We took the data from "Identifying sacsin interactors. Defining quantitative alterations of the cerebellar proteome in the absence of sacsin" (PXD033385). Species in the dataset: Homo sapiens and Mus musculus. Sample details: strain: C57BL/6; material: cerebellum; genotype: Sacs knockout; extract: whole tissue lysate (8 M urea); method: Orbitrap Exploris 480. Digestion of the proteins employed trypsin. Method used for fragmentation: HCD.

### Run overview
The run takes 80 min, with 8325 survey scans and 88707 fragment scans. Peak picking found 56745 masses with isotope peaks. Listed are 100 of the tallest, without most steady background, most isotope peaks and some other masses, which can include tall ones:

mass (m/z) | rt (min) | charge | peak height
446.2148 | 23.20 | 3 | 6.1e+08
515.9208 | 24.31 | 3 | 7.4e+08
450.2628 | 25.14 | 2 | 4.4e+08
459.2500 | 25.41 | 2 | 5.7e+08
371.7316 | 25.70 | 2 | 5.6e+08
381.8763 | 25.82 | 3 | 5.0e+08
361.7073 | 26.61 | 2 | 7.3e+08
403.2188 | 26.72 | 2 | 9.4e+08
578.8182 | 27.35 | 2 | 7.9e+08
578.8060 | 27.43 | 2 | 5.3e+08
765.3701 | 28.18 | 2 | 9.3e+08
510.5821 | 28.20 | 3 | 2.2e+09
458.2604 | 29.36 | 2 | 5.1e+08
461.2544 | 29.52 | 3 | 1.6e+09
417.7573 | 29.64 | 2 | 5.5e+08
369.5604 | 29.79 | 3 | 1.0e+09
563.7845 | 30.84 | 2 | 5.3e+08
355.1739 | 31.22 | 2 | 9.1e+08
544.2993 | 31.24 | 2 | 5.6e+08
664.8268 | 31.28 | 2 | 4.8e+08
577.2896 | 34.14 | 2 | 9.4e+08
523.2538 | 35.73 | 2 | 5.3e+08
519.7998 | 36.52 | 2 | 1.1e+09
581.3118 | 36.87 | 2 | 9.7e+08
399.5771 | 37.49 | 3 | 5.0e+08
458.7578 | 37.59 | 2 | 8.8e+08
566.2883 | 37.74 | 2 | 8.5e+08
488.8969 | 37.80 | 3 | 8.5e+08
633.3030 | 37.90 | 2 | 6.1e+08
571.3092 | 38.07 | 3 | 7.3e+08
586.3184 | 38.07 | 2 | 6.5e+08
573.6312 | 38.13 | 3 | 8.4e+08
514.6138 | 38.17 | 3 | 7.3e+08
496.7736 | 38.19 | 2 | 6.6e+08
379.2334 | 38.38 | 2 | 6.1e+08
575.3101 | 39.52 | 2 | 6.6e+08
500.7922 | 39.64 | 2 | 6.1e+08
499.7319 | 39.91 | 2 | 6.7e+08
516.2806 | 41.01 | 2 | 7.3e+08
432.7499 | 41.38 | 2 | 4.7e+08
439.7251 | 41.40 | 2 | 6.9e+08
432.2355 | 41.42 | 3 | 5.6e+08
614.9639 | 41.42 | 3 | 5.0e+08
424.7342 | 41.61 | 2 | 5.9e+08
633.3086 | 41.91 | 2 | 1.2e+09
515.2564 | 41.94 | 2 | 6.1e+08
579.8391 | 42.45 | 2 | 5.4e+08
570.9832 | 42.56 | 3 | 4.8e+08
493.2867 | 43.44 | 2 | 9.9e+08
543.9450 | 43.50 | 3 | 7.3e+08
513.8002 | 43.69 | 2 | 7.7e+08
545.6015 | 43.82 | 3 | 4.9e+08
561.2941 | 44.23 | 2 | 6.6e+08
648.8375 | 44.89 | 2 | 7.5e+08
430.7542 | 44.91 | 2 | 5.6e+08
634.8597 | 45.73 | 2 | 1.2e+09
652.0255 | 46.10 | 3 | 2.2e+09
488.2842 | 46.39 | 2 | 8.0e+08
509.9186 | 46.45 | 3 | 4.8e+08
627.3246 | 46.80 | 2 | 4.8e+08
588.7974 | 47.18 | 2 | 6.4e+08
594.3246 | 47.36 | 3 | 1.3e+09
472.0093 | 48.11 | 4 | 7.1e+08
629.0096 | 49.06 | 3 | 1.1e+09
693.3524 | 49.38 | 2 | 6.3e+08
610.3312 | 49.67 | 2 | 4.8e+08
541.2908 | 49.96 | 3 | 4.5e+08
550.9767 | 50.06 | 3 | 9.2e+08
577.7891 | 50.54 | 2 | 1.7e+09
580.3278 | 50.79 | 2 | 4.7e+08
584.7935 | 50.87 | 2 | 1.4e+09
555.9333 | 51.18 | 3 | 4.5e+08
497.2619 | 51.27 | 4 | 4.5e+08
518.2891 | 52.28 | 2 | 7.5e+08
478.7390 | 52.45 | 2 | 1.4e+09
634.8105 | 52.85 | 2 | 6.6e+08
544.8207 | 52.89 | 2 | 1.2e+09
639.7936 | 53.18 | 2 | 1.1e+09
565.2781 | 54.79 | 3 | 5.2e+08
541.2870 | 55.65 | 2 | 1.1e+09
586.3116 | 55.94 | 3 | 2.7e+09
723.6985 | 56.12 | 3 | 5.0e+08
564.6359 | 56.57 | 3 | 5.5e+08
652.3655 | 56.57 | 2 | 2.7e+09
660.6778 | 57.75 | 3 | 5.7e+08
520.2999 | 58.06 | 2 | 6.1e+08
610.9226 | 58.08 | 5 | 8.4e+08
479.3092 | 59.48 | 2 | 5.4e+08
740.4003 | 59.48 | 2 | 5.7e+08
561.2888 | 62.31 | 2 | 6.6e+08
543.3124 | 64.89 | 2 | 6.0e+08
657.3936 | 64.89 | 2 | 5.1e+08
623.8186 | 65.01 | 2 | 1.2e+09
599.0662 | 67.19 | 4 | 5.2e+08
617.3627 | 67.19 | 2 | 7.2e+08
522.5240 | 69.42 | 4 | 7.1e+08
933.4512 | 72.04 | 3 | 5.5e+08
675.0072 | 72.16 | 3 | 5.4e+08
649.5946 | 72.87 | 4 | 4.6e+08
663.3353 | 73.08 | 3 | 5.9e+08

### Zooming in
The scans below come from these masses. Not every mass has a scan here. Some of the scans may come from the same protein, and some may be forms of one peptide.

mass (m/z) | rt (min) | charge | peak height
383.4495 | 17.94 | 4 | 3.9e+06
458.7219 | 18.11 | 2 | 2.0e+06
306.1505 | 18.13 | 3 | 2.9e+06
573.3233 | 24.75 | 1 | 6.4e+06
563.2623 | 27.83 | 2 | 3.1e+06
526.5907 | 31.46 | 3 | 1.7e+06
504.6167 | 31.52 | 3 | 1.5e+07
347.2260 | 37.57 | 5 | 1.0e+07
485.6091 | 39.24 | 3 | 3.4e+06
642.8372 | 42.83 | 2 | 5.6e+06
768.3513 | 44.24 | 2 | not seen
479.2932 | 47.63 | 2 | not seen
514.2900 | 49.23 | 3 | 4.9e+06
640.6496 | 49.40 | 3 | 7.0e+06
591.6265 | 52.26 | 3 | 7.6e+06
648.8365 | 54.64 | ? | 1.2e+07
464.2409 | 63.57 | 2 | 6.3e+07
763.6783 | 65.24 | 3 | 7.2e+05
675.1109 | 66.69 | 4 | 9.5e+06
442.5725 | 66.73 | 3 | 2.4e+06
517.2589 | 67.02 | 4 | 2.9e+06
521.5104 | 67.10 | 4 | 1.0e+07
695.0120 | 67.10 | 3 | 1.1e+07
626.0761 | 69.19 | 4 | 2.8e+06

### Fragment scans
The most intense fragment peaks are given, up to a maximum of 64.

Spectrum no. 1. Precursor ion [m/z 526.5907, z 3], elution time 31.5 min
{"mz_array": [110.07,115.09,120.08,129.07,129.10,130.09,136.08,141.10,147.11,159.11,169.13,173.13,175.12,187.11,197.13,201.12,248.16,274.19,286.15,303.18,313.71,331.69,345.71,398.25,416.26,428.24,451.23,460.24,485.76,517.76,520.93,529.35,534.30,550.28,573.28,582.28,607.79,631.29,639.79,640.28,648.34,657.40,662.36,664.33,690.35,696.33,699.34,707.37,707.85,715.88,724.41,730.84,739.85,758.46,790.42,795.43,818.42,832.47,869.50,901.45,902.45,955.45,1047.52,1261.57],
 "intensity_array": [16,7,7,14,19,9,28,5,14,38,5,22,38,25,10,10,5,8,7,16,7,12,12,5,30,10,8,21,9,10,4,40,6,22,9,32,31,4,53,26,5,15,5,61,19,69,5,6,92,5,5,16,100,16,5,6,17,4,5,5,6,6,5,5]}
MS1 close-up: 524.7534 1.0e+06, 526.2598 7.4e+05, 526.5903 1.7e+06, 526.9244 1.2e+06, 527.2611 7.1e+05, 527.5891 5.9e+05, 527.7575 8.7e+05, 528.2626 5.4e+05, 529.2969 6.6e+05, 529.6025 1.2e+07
Marked peaks:
y1 +R	175.12
y2 +V	274.19
y4 +LM[Oxidation]	534.30
y5++ +R	345.71
y7++ +ND	460.24
y8++ +D	517.76
y9++ +E	582.28
y10++ +D	639.79
y11++ +L	696.33
y12++ +S	739.85
b2 +VS	187.11
y5-CH4SO++	313.71
y7-NH3	902.45
y7-CH4SO++	428.24
y9-CH4SO++	550.28
y9-H2O++	573.28
y10-CH4SO++	607.79
y11-CH4SO++	664.33
y12-CH4SO++	707.85
y12-H2O++	730.84
a2	159.11
SL-CO internal	173.13
SL internal	201.12
Candidate sequences:
1. VSLDEDNDRLM[Oxidation]VR, almost certain
Apparently also in the isolation window: GAIREYQTQLIQR [z=3] - b2 129.07, y2 303.18, b4 398.25, y3 416.26, y4 529.35, y5 657.40, b6 690.35, b7 818.42, b9 1047.52

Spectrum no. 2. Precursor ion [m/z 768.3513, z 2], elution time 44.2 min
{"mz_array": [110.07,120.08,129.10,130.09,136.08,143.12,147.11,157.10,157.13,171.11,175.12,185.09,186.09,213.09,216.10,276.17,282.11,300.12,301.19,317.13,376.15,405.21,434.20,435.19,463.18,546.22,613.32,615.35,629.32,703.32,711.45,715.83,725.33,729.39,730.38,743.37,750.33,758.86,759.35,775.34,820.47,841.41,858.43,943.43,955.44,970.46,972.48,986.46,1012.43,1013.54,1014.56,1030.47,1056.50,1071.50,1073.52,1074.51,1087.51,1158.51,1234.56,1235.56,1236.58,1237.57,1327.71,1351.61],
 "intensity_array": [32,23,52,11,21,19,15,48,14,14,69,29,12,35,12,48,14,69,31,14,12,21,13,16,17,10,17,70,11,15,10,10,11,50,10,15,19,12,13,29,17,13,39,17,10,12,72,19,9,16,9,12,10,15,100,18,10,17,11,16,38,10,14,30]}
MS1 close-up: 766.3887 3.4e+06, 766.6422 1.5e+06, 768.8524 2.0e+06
Marked peaks: none
Candidate sequences: unidentified

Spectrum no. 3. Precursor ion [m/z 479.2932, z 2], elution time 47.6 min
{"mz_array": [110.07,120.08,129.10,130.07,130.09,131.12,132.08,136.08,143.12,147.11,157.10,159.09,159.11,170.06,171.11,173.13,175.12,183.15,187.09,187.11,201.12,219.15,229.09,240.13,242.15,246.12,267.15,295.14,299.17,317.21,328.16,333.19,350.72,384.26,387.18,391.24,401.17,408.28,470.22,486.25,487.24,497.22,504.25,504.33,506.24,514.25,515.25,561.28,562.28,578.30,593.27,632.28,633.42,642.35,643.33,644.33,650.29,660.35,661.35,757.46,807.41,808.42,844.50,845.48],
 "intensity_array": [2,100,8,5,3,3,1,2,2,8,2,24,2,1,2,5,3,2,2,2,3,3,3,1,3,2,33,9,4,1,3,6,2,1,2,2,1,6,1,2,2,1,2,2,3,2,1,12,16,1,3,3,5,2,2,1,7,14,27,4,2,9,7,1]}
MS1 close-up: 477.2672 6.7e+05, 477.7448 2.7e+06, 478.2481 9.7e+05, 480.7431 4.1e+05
Marked peaks:
y1 +K	147.11
y3 +ML	391.24
y4 +I	504.33
y6++ +PV	350.72
y7 +G	757.46
y8 +S	844.50
b2 +LS	201.12
y1-H2O	129.10
y1-NH3	130.09
b3-H2O	240.13
a2	173.13
Candidate sequences:
1. LSGPVIMLK, highly likely

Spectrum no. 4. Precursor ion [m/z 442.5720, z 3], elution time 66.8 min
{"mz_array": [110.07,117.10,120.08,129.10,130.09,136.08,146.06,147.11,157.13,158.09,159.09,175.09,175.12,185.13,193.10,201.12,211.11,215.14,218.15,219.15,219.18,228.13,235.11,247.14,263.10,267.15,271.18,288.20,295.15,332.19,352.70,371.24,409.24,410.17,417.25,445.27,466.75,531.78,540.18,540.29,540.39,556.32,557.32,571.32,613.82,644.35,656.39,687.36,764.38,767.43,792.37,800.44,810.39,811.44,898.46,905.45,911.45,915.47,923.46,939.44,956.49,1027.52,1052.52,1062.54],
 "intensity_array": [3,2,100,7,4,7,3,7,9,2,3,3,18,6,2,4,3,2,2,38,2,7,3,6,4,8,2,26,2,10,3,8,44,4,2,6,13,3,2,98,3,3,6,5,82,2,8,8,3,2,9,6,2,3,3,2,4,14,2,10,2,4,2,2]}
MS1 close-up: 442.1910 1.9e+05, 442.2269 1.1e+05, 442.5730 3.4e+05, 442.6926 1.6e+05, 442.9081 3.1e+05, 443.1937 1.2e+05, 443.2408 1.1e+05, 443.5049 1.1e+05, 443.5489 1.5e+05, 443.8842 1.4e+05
Marked peaks:
y1 +R	175.12
y2 +I	288.20
y3 +E	417.25
y5++ +MR	352.70
y6++ +L	409.24
y7++ +D	466.75
y8++ +F	540.29
y9++ +F	613.82
b2 +VF	247.14
y1-NH3	158.09
y2-NH3	271.18
y4-NH3	556.32
y5-NH3	687.36
y6-NH3	800.44
y7-NH3	915.47
y8-NH3	1062.54
y8-NH3++	531.78
a2	219.15
FD-CO internal	235.11
FD internal	263.10
FF-CO internal	267.15
FF internal	295.15
FFD internal	410.17
imm. F	120.08
Candidate sequences:
1. VFFDLMREIR, almost certain

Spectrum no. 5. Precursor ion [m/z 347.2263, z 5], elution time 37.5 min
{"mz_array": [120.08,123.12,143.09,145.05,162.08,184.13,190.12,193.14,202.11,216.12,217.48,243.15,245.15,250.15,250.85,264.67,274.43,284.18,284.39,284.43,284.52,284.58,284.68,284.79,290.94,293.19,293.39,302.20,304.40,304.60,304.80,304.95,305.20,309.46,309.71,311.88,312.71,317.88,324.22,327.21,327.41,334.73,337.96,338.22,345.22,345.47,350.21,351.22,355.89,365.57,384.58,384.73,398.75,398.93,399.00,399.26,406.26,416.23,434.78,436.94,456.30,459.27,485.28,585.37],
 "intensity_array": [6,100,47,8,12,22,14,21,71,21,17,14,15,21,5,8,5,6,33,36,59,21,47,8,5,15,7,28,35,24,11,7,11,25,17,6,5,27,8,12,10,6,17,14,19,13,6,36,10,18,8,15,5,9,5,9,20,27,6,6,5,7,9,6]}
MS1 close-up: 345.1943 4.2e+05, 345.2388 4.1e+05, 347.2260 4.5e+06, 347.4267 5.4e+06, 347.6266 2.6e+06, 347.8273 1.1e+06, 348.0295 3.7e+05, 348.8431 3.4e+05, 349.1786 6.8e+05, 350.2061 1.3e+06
Marked peaks: none
Candidate sequences: no peptide assigned

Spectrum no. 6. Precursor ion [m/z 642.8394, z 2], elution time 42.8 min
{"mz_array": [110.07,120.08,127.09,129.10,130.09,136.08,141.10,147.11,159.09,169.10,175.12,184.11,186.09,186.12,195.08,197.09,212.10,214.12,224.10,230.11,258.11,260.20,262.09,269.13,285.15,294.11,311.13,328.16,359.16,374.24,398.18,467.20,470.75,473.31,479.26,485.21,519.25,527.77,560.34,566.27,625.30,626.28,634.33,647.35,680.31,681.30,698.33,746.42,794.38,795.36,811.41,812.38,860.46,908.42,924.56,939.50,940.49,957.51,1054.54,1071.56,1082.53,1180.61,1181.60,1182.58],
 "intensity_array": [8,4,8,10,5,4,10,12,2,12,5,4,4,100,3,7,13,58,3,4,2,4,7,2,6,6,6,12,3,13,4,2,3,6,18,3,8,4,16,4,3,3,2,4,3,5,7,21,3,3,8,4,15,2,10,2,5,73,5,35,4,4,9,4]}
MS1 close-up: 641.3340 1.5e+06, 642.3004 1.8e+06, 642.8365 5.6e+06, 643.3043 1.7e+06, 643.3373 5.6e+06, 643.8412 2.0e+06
Marked peaks:
y1 +K	147.11
y2 +I	260.20
y3 +N	374.24
y4 +V	473.31
y5 +S	560.34
y6 +W	746.42
y7 +N	860.46
y8 +P	957.51
y8++	479.26
y9 +N	1071.56
b2 +NV	214.12
b3 +N	328.16
y1-H2O	129.10
y1-NH3	130.09
y8-H2O	939.50
y8-NH3	940.49
y8-NH3++	470.75
y9-NH3	1054.54
y9-NH3++	527.77
b2-NH3	197.09
b3-NH3	311.13
a2	186.12
prec-NH3++	634.33
NP-CO internal	184.11
NP internal	212.10
PNW internal	398.18
PNWS internal	485.21
PNWSVN internal	698.33
imm. W	159.09
Candidate sequences:
1. NVNPNWSVNIK, almost certain

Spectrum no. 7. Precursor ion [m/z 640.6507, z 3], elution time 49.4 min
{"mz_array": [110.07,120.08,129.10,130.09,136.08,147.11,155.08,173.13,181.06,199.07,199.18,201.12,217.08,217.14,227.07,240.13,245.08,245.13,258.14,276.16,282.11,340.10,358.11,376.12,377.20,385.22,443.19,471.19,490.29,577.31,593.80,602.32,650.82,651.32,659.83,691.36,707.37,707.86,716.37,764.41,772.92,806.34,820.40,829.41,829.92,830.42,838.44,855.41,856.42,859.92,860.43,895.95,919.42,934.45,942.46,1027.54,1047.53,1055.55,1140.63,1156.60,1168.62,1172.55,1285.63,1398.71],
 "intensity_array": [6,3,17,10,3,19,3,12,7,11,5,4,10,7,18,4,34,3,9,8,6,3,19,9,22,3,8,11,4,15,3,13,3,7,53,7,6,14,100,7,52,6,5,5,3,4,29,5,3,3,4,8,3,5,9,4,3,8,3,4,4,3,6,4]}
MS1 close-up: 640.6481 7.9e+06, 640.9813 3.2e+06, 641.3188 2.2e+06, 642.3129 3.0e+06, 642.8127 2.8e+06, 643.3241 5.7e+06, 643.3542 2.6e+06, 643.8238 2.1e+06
Marked peaks:
y1 +K	147.11
y2 +E	276.16
y3 +T	377.20
y4 +I	490.29
y6 +NS	691.36
y7 +E	820.40
y8 +N	934.45
y9 +I	1047.53
y10++ +R	602.32
y11++ +D	659.83
y12++ +I	716.37
y13++ +I	772.92
y14++ +M	838.44
y15++ +D	895.95
b2 +ED	245.08
b3 +M	376.12
y1-H2O	129.10
y1-NH3	130.09
y2-H2O	258.14
y10-NH3++	593.80
y11-H2O++	650.82
y11-NH3++	651.32
y12-H2O++	707.37
y12-NH3++	707.86
y13-NH3++	764.41
y14-NH3++	829.92
b2-H2O	227.07
b3-H2O	358.11
b4-H2O	471.19
b7-H2O	855.41
a2	217.08
SI-CO internal	173.13
SI internal	201.12
MI-CO internal	217.14
MI internal	245.13
IDR internal	385.22
y14-NH3++ isotope	830.42
Candidate sequences:
1. EDMIIDRINENSITEK, about even
2. EDMLIDRINENSITEK, about even
Leucine and isoleucine cannot be told apart here.

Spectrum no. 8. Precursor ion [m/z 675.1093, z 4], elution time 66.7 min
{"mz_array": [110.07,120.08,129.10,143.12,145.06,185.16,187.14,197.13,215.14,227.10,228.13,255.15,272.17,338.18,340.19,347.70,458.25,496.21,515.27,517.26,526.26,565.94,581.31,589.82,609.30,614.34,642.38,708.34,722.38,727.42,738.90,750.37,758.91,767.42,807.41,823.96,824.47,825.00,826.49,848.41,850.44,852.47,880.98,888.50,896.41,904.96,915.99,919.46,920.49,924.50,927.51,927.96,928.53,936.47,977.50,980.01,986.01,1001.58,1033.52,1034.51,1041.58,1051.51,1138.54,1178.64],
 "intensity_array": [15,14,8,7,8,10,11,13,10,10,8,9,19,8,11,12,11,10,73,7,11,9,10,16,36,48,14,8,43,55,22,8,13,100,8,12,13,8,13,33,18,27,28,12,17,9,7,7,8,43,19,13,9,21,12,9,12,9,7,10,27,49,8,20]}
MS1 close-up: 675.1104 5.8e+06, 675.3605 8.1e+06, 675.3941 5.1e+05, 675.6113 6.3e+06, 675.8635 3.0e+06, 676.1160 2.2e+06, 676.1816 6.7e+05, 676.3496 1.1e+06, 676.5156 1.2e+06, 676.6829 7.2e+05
Marked peaks:
y2 +PR	272.17
y3 +W	458.25
y4 +G	515.27
y5 +V	614.34
y6 +L	727.42
y7 +V	826.49
y9 +NT	1041.58
y10 +H	1178.64
y10++	589.82
y13++ +GLQ	738.90
y14++ +G	767.42
y15++ +L	823.96
y16++ +G	852.47
y17++ +G	880.98
y18++ +S	924.50
b5	496.21
b6 +L	609.30
b7 +I	722.38
b8 +Q	850.44
b11 +SGG	1051.51
b11++	526.26
b19++	936.47
b20++ +V	986.01
y2-NH3	255.15
y10-NH3++	581.31
y14-NH3++	758.91
y19-NH3++	980.01
b9-H2O	919.46
b11-H2O++	517.26
b19-NH3++	927.96
b20-NH3++	977.50
a2	145.06
GGL internal	228.13
SHL internal	338.18
imm. H	110.07
y15++ isotope	824.47
Candidate sequences:
1. DGVSHLIQSGGLGGLQHNTVLVGWPR, almost certain

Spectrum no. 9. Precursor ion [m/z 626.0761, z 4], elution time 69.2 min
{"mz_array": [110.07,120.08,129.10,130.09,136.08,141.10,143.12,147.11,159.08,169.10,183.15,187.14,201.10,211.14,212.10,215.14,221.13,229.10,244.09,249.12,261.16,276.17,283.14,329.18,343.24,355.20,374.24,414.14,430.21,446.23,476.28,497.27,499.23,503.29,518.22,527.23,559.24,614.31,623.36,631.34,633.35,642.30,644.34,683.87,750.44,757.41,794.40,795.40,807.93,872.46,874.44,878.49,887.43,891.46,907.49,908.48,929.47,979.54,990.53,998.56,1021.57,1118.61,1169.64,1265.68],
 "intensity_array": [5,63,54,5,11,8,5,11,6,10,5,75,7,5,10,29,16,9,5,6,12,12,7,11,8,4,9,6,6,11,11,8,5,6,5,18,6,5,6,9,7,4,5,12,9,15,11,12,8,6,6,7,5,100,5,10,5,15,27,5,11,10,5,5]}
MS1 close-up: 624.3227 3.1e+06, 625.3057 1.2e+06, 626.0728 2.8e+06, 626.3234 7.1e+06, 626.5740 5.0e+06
Marked peaks:
y1 +K	147.11
y3 +GG	261.16
y4 +L	374.24
y5 +E	503.29
y6 +Q	631.34
y7 +Y	794.40
y8 +P	891.46
y8++	446.23
y9 +V	990.53
y10 +K	1118.61
y11 +F	1265.68
y11++	633.35
y12++ +T	683.87
y13++ +F	757.41
y14++ +T	807.93
y15++ +E	872.46
y16++ +N	929.47
b2 +TL	215.14
b3 +N	329.18
b5 +PA	497.27
b6 +F	644.34
b8 +NE	887.43
y1-H2O	129.10
y1-NH3	130.09
y6-NH3	614.31
y8-NH3	874.44
a2	187.14
PA-CO internal	141.10
PA internal	169.10
NP internal	212.10
TF-CO internal	221.13
NE internal	244.09
TF internal	249.12
FK internal	276.17
NPA internal	283.14
NPAF internal	430.21
TFKV internal	476.28
PYQE internal	518.22
imm. F	120.08
imm. Y	136.08
y7 isotope	795.40
Candidate sequences:
1. TLNPAFNETFTFKVPYQELGGK, highly likely

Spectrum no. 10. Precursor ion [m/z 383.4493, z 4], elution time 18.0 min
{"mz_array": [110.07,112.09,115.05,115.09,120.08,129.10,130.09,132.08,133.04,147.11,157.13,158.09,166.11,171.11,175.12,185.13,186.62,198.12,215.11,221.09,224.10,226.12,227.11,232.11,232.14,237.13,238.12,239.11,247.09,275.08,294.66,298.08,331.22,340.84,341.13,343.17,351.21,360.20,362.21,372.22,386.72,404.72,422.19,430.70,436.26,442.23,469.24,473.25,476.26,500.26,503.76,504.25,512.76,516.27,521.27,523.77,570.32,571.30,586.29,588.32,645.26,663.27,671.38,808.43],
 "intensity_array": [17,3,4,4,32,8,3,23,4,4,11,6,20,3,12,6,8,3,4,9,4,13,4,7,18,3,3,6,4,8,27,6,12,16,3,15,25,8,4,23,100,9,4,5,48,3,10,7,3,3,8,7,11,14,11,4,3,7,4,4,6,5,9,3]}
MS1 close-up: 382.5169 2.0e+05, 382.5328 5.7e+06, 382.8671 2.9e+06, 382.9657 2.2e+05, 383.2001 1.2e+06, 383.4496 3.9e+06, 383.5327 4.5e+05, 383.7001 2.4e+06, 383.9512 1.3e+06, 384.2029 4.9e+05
Marked peaks:
y1 +R	175.12
y2 +G	232.14
y3 +Q	360.20
y7++	430.70
b4	473.25
b6 +VV	671.38
b7++ +H	404.72
b8++ +E	469.24
b9++ +S	512.76
b10++ +F	586.29
y1-NH3	158.09
y2-NH3	215.11
y3-NH3	343.17
y7-NH3++	422.19
b2-NH3	227.11
b9-H2O++	503.76
b9-NH3++	504.25
imm. H	110.07
imm. R-NH3	112.09
imm. F	120.08
Candidate sequences:
1. SRTQVVHESFQGR, almost certain

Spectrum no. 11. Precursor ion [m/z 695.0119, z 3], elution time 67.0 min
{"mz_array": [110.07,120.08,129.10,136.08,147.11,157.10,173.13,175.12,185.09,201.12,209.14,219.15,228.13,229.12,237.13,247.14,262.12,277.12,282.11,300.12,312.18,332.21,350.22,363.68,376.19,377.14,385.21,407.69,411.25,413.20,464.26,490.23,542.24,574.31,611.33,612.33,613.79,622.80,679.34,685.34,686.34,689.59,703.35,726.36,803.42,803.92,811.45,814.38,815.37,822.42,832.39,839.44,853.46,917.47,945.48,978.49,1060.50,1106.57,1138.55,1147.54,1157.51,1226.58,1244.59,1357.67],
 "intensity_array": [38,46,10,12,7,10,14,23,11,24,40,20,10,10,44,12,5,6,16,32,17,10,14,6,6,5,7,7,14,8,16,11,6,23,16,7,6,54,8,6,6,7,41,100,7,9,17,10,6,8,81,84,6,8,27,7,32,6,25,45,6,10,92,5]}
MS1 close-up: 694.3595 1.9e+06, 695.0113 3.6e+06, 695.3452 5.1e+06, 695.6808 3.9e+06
Marked peaks:
y1 +R	175.12
y2 +H	312.18
y3 +V	411.25
y4 +Y	574.31
y5 +E	703.35
y6 +E	832.39
y7 +I	945.48
y8 +D	1060.50
y9 +S	1147.54
y10 +P	1244.59
y10++	622.80
y11 +L	1357.67
y11++	679.34
b2 +HV	237.13
b3 +I	350.22
b4 +N	464.26
b5 +F	611.33
b6 +D	726.36
b6++	363.68
b7 +L	839.44
b10 +PSD	1138.55
y5-H2O	685.34
y6-H2O	814.38
y6-NH3	815.37
y6-H2O++	407.69
y10-H2O	1226.58
y10-H2O++	613.79
b3-H2O	332.21
b7-NH3	822.42
a2	209.14
a7	811.45
PS-CO internal	157.10
PS internal	185.09
DL-CO internal	201.12
IN internal	228.13
DL internal	229.12
NF internal	262.12
PSD-H2O internal	282.11
PSD internal	300.12
FDL internal	376.19
NFD internal	377.14
DLPS internal	413.20
INFD internal	490.23
PSDIE internal	542.24
imm. H	110.07
imm. F	120.08
imm. Y	136.08
Candidate sequences:
1. HVINFDLPSDIEEYVHR, almost certain

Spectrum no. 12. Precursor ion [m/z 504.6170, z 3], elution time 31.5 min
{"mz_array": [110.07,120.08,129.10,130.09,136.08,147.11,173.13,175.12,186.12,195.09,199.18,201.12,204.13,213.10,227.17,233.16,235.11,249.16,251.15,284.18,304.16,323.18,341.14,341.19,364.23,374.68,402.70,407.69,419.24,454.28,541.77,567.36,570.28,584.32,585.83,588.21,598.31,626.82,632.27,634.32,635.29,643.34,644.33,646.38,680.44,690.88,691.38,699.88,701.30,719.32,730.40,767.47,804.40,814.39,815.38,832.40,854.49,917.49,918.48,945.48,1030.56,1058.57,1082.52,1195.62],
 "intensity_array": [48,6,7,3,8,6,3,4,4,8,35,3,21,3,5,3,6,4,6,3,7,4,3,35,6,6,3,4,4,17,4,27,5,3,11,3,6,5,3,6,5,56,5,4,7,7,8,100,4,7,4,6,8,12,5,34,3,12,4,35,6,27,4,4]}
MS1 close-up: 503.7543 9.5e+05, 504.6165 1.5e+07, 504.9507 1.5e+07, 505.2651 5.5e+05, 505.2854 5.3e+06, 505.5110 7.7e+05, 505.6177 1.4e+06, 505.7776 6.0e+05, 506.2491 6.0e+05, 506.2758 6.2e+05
Marked peaks:
y1 +K	147.11
y2 +G	204.13
y3 +H	341.19
y4 +L	454.28
y5 +L	567.36
y5++	284.18
y6 +I	680.44
y7 +S	767.47
y8 +S	854.49
y10++ +RC[Carbamidomethyl]	585.83
y11++ +D	643.34
y12++ +L	699.88
b2 +IL	227.17
b7	832.40
b8 +I	945.48
b9 +L	1058.57
y1-H2O	129.10
y1-NH3	130.09
y2-H2O	186.12
y3-H2O	323.18
y11-H2O++	634.32
y12-H2O++	690.88
b7-H2O	814.39
b7-NH3	815.38
b7-H2O++	407.69
a2	199.18
a7	804.40
SI-CO internal	173.13
HG internal	195.09
SI internal	201.12
LH internal	251.15
LLH internal	364.23
imm. H	110.07
y12-H2O++ isotope	691.38
Candidate sequences:
1. ILDRC[Carbamidomethyl]SSILLHGK, almost certain

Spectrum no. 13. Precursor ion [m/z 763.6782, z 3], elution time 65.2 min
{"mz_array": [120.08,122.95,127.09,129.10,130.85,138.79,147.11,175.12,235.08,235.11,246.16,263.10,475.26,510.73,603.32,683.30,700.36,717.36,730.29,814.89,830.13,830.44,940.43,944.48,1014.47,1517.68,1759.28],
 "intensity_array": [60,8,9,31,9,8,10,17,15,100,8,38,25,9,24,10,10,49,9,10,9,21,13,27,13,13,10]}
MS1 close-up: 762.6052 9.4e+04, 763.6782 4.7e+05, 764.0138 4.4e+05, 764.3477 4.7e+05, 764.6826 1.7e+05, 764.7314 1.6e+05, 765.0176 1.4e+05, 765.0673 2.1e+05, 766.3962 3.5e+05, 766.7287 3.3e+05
Marked peaks:
y1 +R	175.12
y4 +SNV	475.26
y5 +Q	603.32
y6 +N	717.36
y7 +L	830.44
y8 +N	944.48
y12	1517.68
y15++ +SM[Oxidation]K	940.43
b2 +DF	263.10
b11++	730.29
y13-NH3++	814.89
a2	235.11
imm. F	120.08
Candidate sequences:
1. DFFSM[Oxidation]KPEW[Dioxidation]ENLNQSNVR, more likely than not

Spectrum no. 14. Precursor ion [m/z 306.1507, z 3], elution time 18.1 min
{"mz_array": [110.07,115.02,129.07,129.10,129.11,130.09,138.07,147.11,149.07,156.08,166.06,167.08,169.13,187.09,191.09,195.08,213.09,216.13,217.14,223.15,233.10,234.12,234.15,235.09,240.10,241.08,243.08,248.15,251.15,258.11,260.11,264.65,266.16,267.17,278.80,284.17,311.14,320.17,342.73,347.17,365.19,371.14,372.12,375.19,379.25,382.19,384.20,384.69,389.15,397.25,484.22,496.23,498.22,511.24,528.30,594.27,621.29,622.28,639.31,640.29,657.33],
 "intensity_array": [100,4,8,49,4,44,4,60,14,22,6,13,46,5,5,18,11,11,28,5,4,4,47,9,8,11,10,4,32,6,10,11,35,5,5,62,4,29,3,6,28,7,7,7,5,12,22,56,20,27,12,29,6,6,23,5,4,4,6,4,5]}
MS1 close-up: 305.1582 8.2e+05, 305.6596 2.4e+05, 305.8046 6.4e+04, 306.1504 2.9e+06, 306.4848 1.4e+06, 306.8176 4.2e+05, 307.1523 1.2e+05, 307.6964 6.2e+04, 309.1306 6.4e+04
Marked peaks:
y1 +K	147.11
y2 +H	284.17
y3 +L	397.25
y4 +M	528.30
y4++	264.65
y5 +E	657.33
b2 +MQ	260.11
b3 +E	389.15
y1-H2O	129.10
y1-NH3	130.09
y2-H2O	266.16
y3-H2O	379.25
y5-H2O++	320.17
y6-H2O++	384.20
y6-NH3++	384.69
b2-NH3	243.08
b3-H2O	371.14
b3-NH3	372.12
LH-CO internal	223.15
QE-H2O internal	240.10
LH internal	251.15
QE internal	258.11
MLH internal	382.19
imm. H	110.07
Candidate sequences:
1. MQEMLHK, almost certain

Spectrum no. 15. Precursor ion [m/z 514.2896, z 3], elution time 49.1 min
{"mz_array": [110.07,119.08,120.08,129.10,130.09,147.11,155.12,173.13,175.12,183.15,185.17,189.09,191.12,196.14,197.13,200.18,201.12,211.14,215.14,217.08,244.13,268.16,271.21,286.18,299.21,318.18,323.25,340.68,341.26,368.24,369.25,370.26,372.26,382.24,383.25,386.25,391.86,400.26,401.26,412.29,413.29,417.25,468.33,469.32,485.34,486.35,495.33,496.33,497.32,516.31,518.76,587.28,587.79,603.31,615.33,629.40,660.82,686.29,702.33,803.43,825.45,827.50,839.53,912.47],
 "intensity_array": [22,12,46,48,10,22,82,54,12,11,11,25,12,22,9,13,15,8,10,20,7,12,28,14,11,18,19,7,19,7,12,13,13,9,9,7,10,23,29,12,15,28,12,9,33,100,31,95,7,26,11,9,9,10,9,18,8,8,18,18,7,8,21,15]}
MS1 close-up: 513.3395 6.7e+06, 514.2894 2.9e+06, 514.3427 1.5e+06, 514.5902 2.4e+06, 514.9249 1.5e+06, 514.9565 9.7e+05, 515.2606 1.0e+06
Marked peaks:
y1 +K	147.11
y3 +GN	318.18
y4 +V	417.25
y5 +V	516.31
y6 +L	629.40
y8 +PL	839.53
b2 +SE	217.08
b6	702.33
b8 +PL	912.47
y1-H2O	129.10
y1-NH3	130.09
y2-NH3	244.13
a2	189.09
Candidate sequences:
1. SEEDKIPLLVVGNK, almost certain

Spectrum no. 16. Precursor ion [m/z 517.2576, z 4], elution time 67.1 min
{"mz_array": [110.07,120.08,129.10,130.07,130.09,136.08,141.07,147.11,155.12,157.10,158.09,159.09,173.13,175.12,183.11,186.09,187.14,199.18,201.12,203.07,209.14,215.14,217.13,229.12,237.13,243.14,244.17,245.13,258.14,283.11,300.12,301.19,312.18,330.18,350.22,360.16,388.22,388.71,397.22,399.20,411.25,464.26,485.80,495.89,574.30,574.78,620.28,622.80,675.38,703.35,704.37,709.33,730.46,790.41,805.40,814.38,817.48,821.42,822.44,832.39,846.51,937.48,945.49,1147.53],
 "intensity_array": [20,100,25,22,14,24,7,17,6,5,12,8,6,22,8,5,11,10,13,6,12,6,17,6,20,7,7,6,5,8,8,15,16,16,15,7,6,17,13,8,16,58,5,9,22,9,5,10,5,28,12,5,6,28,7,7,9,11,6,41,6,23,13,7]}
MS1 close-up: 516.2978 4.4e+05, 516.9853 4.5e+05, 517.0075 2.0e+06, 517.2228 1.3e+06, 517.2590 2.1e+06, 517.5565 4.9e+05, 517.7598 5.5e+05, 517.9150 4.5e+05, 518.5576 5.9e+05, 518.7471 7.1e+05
Marked peaks: none
Candidate sequences: not identified

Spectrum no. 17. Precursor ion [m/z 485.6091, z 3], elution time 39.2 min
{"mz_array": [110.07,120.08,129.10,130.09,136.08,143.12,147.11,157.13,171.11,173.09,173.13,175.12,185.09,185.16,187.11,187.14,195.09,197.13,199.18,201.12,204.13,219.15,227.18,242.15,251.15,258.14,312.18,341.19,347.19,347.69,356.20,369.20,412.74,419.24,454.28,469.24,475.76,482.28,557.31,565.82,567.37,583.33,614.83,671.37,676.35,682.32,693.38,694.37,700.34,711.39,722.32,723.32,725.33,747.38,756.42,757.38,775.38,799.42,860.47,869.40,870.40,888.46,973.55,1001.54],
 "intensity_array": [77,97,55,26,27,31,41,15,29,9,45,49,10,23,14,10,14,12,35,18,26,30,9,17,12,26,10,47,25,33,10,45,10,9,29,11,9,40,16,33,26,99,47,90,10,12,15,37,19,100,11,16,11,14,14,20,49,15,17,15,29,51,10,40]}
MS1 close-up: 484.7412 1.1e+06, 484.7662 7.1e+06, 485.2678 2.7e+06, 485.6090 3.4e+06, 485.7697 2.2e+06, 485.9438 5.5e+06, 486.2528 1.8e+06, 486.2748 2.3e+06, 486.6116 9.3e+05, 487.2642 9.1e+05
Compared with scan 12, the neutral mass is about 57.02 Da lighter. Shared peaks include scan 12's b2, y1, y2, y3, y4 and y5. Moved by the same mass, divided by the ion's charge: that scan's b7 to 775.38, b8 to 888.46, b9 to 1001.54, y10++ to 557.31, y11++ to 614.83.
Marked peaks:
y1 +K	147.11
y2 +G	204.13
y3 +H	341.19
y4 +L	454.28
y5 +L	567.37
y10++	557.31
y11++ +D	614.83
y12++ +L	671.37
b2 +IL	227.18
b7	775.38
b8 +I	888.46
b9 +L	1001.54
y1-H2O	129.10
y1-NH3	130.09
y2-NH3	187.11
y8-NH3++	419.24
a2	199.18
a7	747.38
a8	860.47
a9	973.55
imm. H	110.07
Candidate sequences:
1. ILDRCSSILLHGK, almost certain

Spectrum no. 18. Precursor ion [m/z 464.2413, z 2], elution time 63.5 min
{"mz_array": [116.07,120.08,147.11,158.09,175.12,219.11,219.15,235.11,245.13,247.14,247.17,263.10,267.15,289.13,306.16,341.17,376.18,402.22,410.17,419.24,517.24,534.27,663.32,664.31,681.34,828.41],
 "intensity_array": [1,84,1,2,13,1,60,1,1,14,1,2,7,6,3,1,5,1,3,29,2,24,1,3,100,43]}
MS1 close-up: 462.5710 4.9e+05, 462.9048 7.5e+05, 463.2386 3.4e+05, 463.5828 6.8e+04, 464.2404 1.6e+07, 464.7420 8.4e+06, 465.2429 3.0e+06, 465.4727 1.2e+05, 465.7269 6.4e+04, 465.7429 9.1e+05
Relative to scan 4, the neutral mass is about 398.23 Da lighter. Shared peaks include scan 4's b2 and y1. Moved by the same mass, divided by the ion's charge: that scan's y8++ to 341.17 (y5++ here).
Marked peaks:
y1 +R	175.12
y2 +M	306.16
y3 +L	419.24
y4 +D	534.27
y5 +F	681.34
y5++	341.17
y6 +F	828.41
b2 +VF	247.14
y1-NH3	158.09
y2-NH3	289.13
y3-NH3	402.22
y4-NH3	517.24
y5-H2O	663.32
y5-NH3	664.31
a2	219.15
FD-CO internal	235.11
LM internal	245.13
FD internal	263.10
FDL internal	376.18
FFD internal	410.17
imm. F	120.08
Candidate sequences:
1. VFFDLMR, almost certain

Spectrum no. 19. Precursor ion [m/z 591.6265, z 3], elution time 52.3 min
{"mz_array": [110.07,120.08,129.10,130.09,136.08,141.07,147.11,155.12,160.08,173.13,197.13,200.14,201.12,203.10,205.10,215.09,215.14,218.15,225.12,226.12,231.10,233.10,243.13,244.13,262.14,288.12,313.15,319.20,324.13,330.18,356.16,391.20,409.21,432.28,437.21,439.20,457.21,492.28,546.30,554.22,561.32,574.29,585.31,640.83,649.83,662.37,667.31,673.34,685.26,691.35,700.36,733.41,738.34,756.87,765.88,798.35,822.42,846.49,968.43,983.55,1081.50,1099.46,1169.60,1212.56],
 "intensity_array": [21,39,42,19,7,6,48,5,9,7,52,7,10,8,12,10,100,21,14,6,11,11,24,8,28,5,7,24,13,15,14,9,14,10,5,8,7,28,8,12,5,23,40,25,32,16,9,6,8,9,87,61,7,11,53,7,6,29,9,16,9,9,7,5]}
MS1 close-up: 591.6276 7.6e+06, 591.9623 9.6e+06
Marked peaks:
y1 +K	147.11
y2 +A	218.15
y3 +T	319.20
y4 +I	432.28
y5 +E	561.32
y6 +T	662.37
y7 +A	733.41
y8 +I	846.49
y9 +H	983.55
y9++	492.28
y11++ +GE	585.31
y12++ +E	649.83
y13++ +T	700.36
y14++ +M	765.88
y15++ +L	822.42
b2 +EL	243.13
b11	1212.56
y1-H2O	129.10
y1-NH3	130.09
y2-H2O	200.14
y2-NH3	201.12
y12-H2O++	640.83
y13-H2O++	691.35
y14-H2O++	756.87
b2-H2O	225.12
b3-H2O	356.16
b4-H2O	457.21
a2	215.14
TE-CO internal	203.10
MT-CO internal	205.10
MT-H2O internal	215.09
TE internal	231.10
MT internal	233.10
TEG internal	288.12
GEH internal	324.13
GEHI internal	437.21
imm. H	110.07
Candidate sequences:
1. ELMTEGEHIATEITAK, almost certain

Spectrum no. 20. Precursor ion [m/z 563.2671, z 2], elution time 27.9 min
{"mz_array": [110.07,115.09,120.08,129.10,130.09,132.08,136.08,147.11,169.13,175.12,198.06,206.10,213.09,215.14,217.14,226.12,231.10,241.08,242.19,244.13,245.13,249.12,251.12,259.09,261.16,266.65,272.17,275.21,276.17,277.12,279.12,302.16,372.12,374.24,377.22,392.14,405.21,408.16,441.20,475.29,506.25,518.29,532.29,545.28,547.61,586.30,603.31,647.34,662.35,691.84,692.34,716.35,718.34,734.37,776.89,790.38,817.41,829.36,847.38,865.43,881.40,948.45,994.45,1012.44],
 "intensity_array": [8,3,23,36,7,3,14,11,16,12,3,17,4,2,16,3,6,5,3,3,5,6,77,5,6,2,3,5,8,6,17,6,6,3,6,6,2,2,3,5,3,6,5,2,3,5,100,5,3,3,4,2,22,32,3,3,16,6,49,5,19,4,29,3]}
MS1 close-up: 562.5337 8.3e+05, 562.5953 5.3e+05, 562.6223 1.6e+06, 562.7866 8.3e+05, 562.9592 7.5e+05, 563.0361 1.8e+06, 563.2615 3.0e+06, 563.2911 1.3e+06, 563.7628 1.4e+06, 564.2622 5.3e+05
Marked peaks:
y1 +R	175.12
y2 +T	276.17
y3 +E	405.21
y4 +L	518.29
y6 +SE	734.37
y7 +M[Oxidation]	881.40
y7++	441.20
y8 +M	1012.44
b2 +LM	245.13
y6-H2O	716.35
y7-CH4SO	817.41
y8-CH4SO	948.45
a2	217.14
Candidate sequences:
1. LMM[Oxidation]SELETR, almost certain

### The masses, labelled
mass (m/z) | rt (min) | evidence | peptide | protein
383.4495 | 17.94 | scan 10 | SRTQVVHESFQGR | Mag
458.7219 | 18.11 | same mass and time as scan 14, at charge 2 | MQEMLHK | Septin4
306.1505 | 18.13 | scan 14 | MQEMLHK | Septin4
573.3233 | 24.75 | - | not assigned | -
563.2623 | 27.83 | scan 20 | LMM[Oxidation]SELETR | Ak4
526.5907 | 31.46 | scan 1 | VSLDEDNDRLM[Oxidation]VR | Sez6l2
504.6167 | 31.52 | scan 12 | ILDRC[Carbamidomethyl]SSILLHGK | Atp1a1
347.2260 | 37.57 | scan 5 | not assigned | -
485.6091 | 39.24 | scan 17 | ILDRCSSILLHGK | Atp1a1
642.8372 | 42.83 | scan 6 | NVNPNWSVNIK | Dclk2
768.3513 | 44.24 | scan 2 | not assigned | -
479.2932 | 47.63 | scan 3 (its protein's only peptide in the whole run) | LSGPVIMLK | Galnt13 (rests on one peptide)
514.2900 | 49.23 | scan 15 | SEEDKIPLLVVGNK | Ralb
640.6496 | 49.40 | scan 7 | EDMIIDRINENSITEK (I or L uncertain) | Scn1a
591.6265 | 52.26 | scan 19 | ELMTEGEHIATEITAK | Arhgap5
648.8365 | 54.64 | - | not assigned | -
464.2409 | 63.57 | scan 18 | VFFDLMR | Ralb (or a close relative)
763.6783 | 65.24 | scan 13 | DFFSM[Oxidation]KPEW[Dioxidation]ENLNQSNVR (uncertain) | Slc12a5, if the peptide is right
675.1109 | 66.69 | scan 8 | DGVSHLIQSGGLGGLQHNTVLVGWPR | Slc12a5
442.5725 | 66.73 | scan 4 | VFFDLMREIR | Ralb (or a close relative)
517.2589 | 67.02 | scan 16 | not assigned | -
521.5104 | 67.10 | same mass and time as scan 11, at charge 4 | HVINFDLPSDIEEYVHR | Ddx3x (or a close relative)
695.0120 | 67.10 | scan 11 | HVINFDLPSDIEEYVHR | Ddx3x (or a close relative)
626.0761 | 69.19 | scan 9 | TLNPAFNETFTFKVPYQELGGK | SYT2

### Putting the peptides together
- Scans 4, 15 and 18: 3 peptides of Ras-related protein Ral-B (Ralb, Q9JIW9). These scans cover residues 116-129 and 168-177 of its 206 residues. 2 of the peptides could also come from a close relative.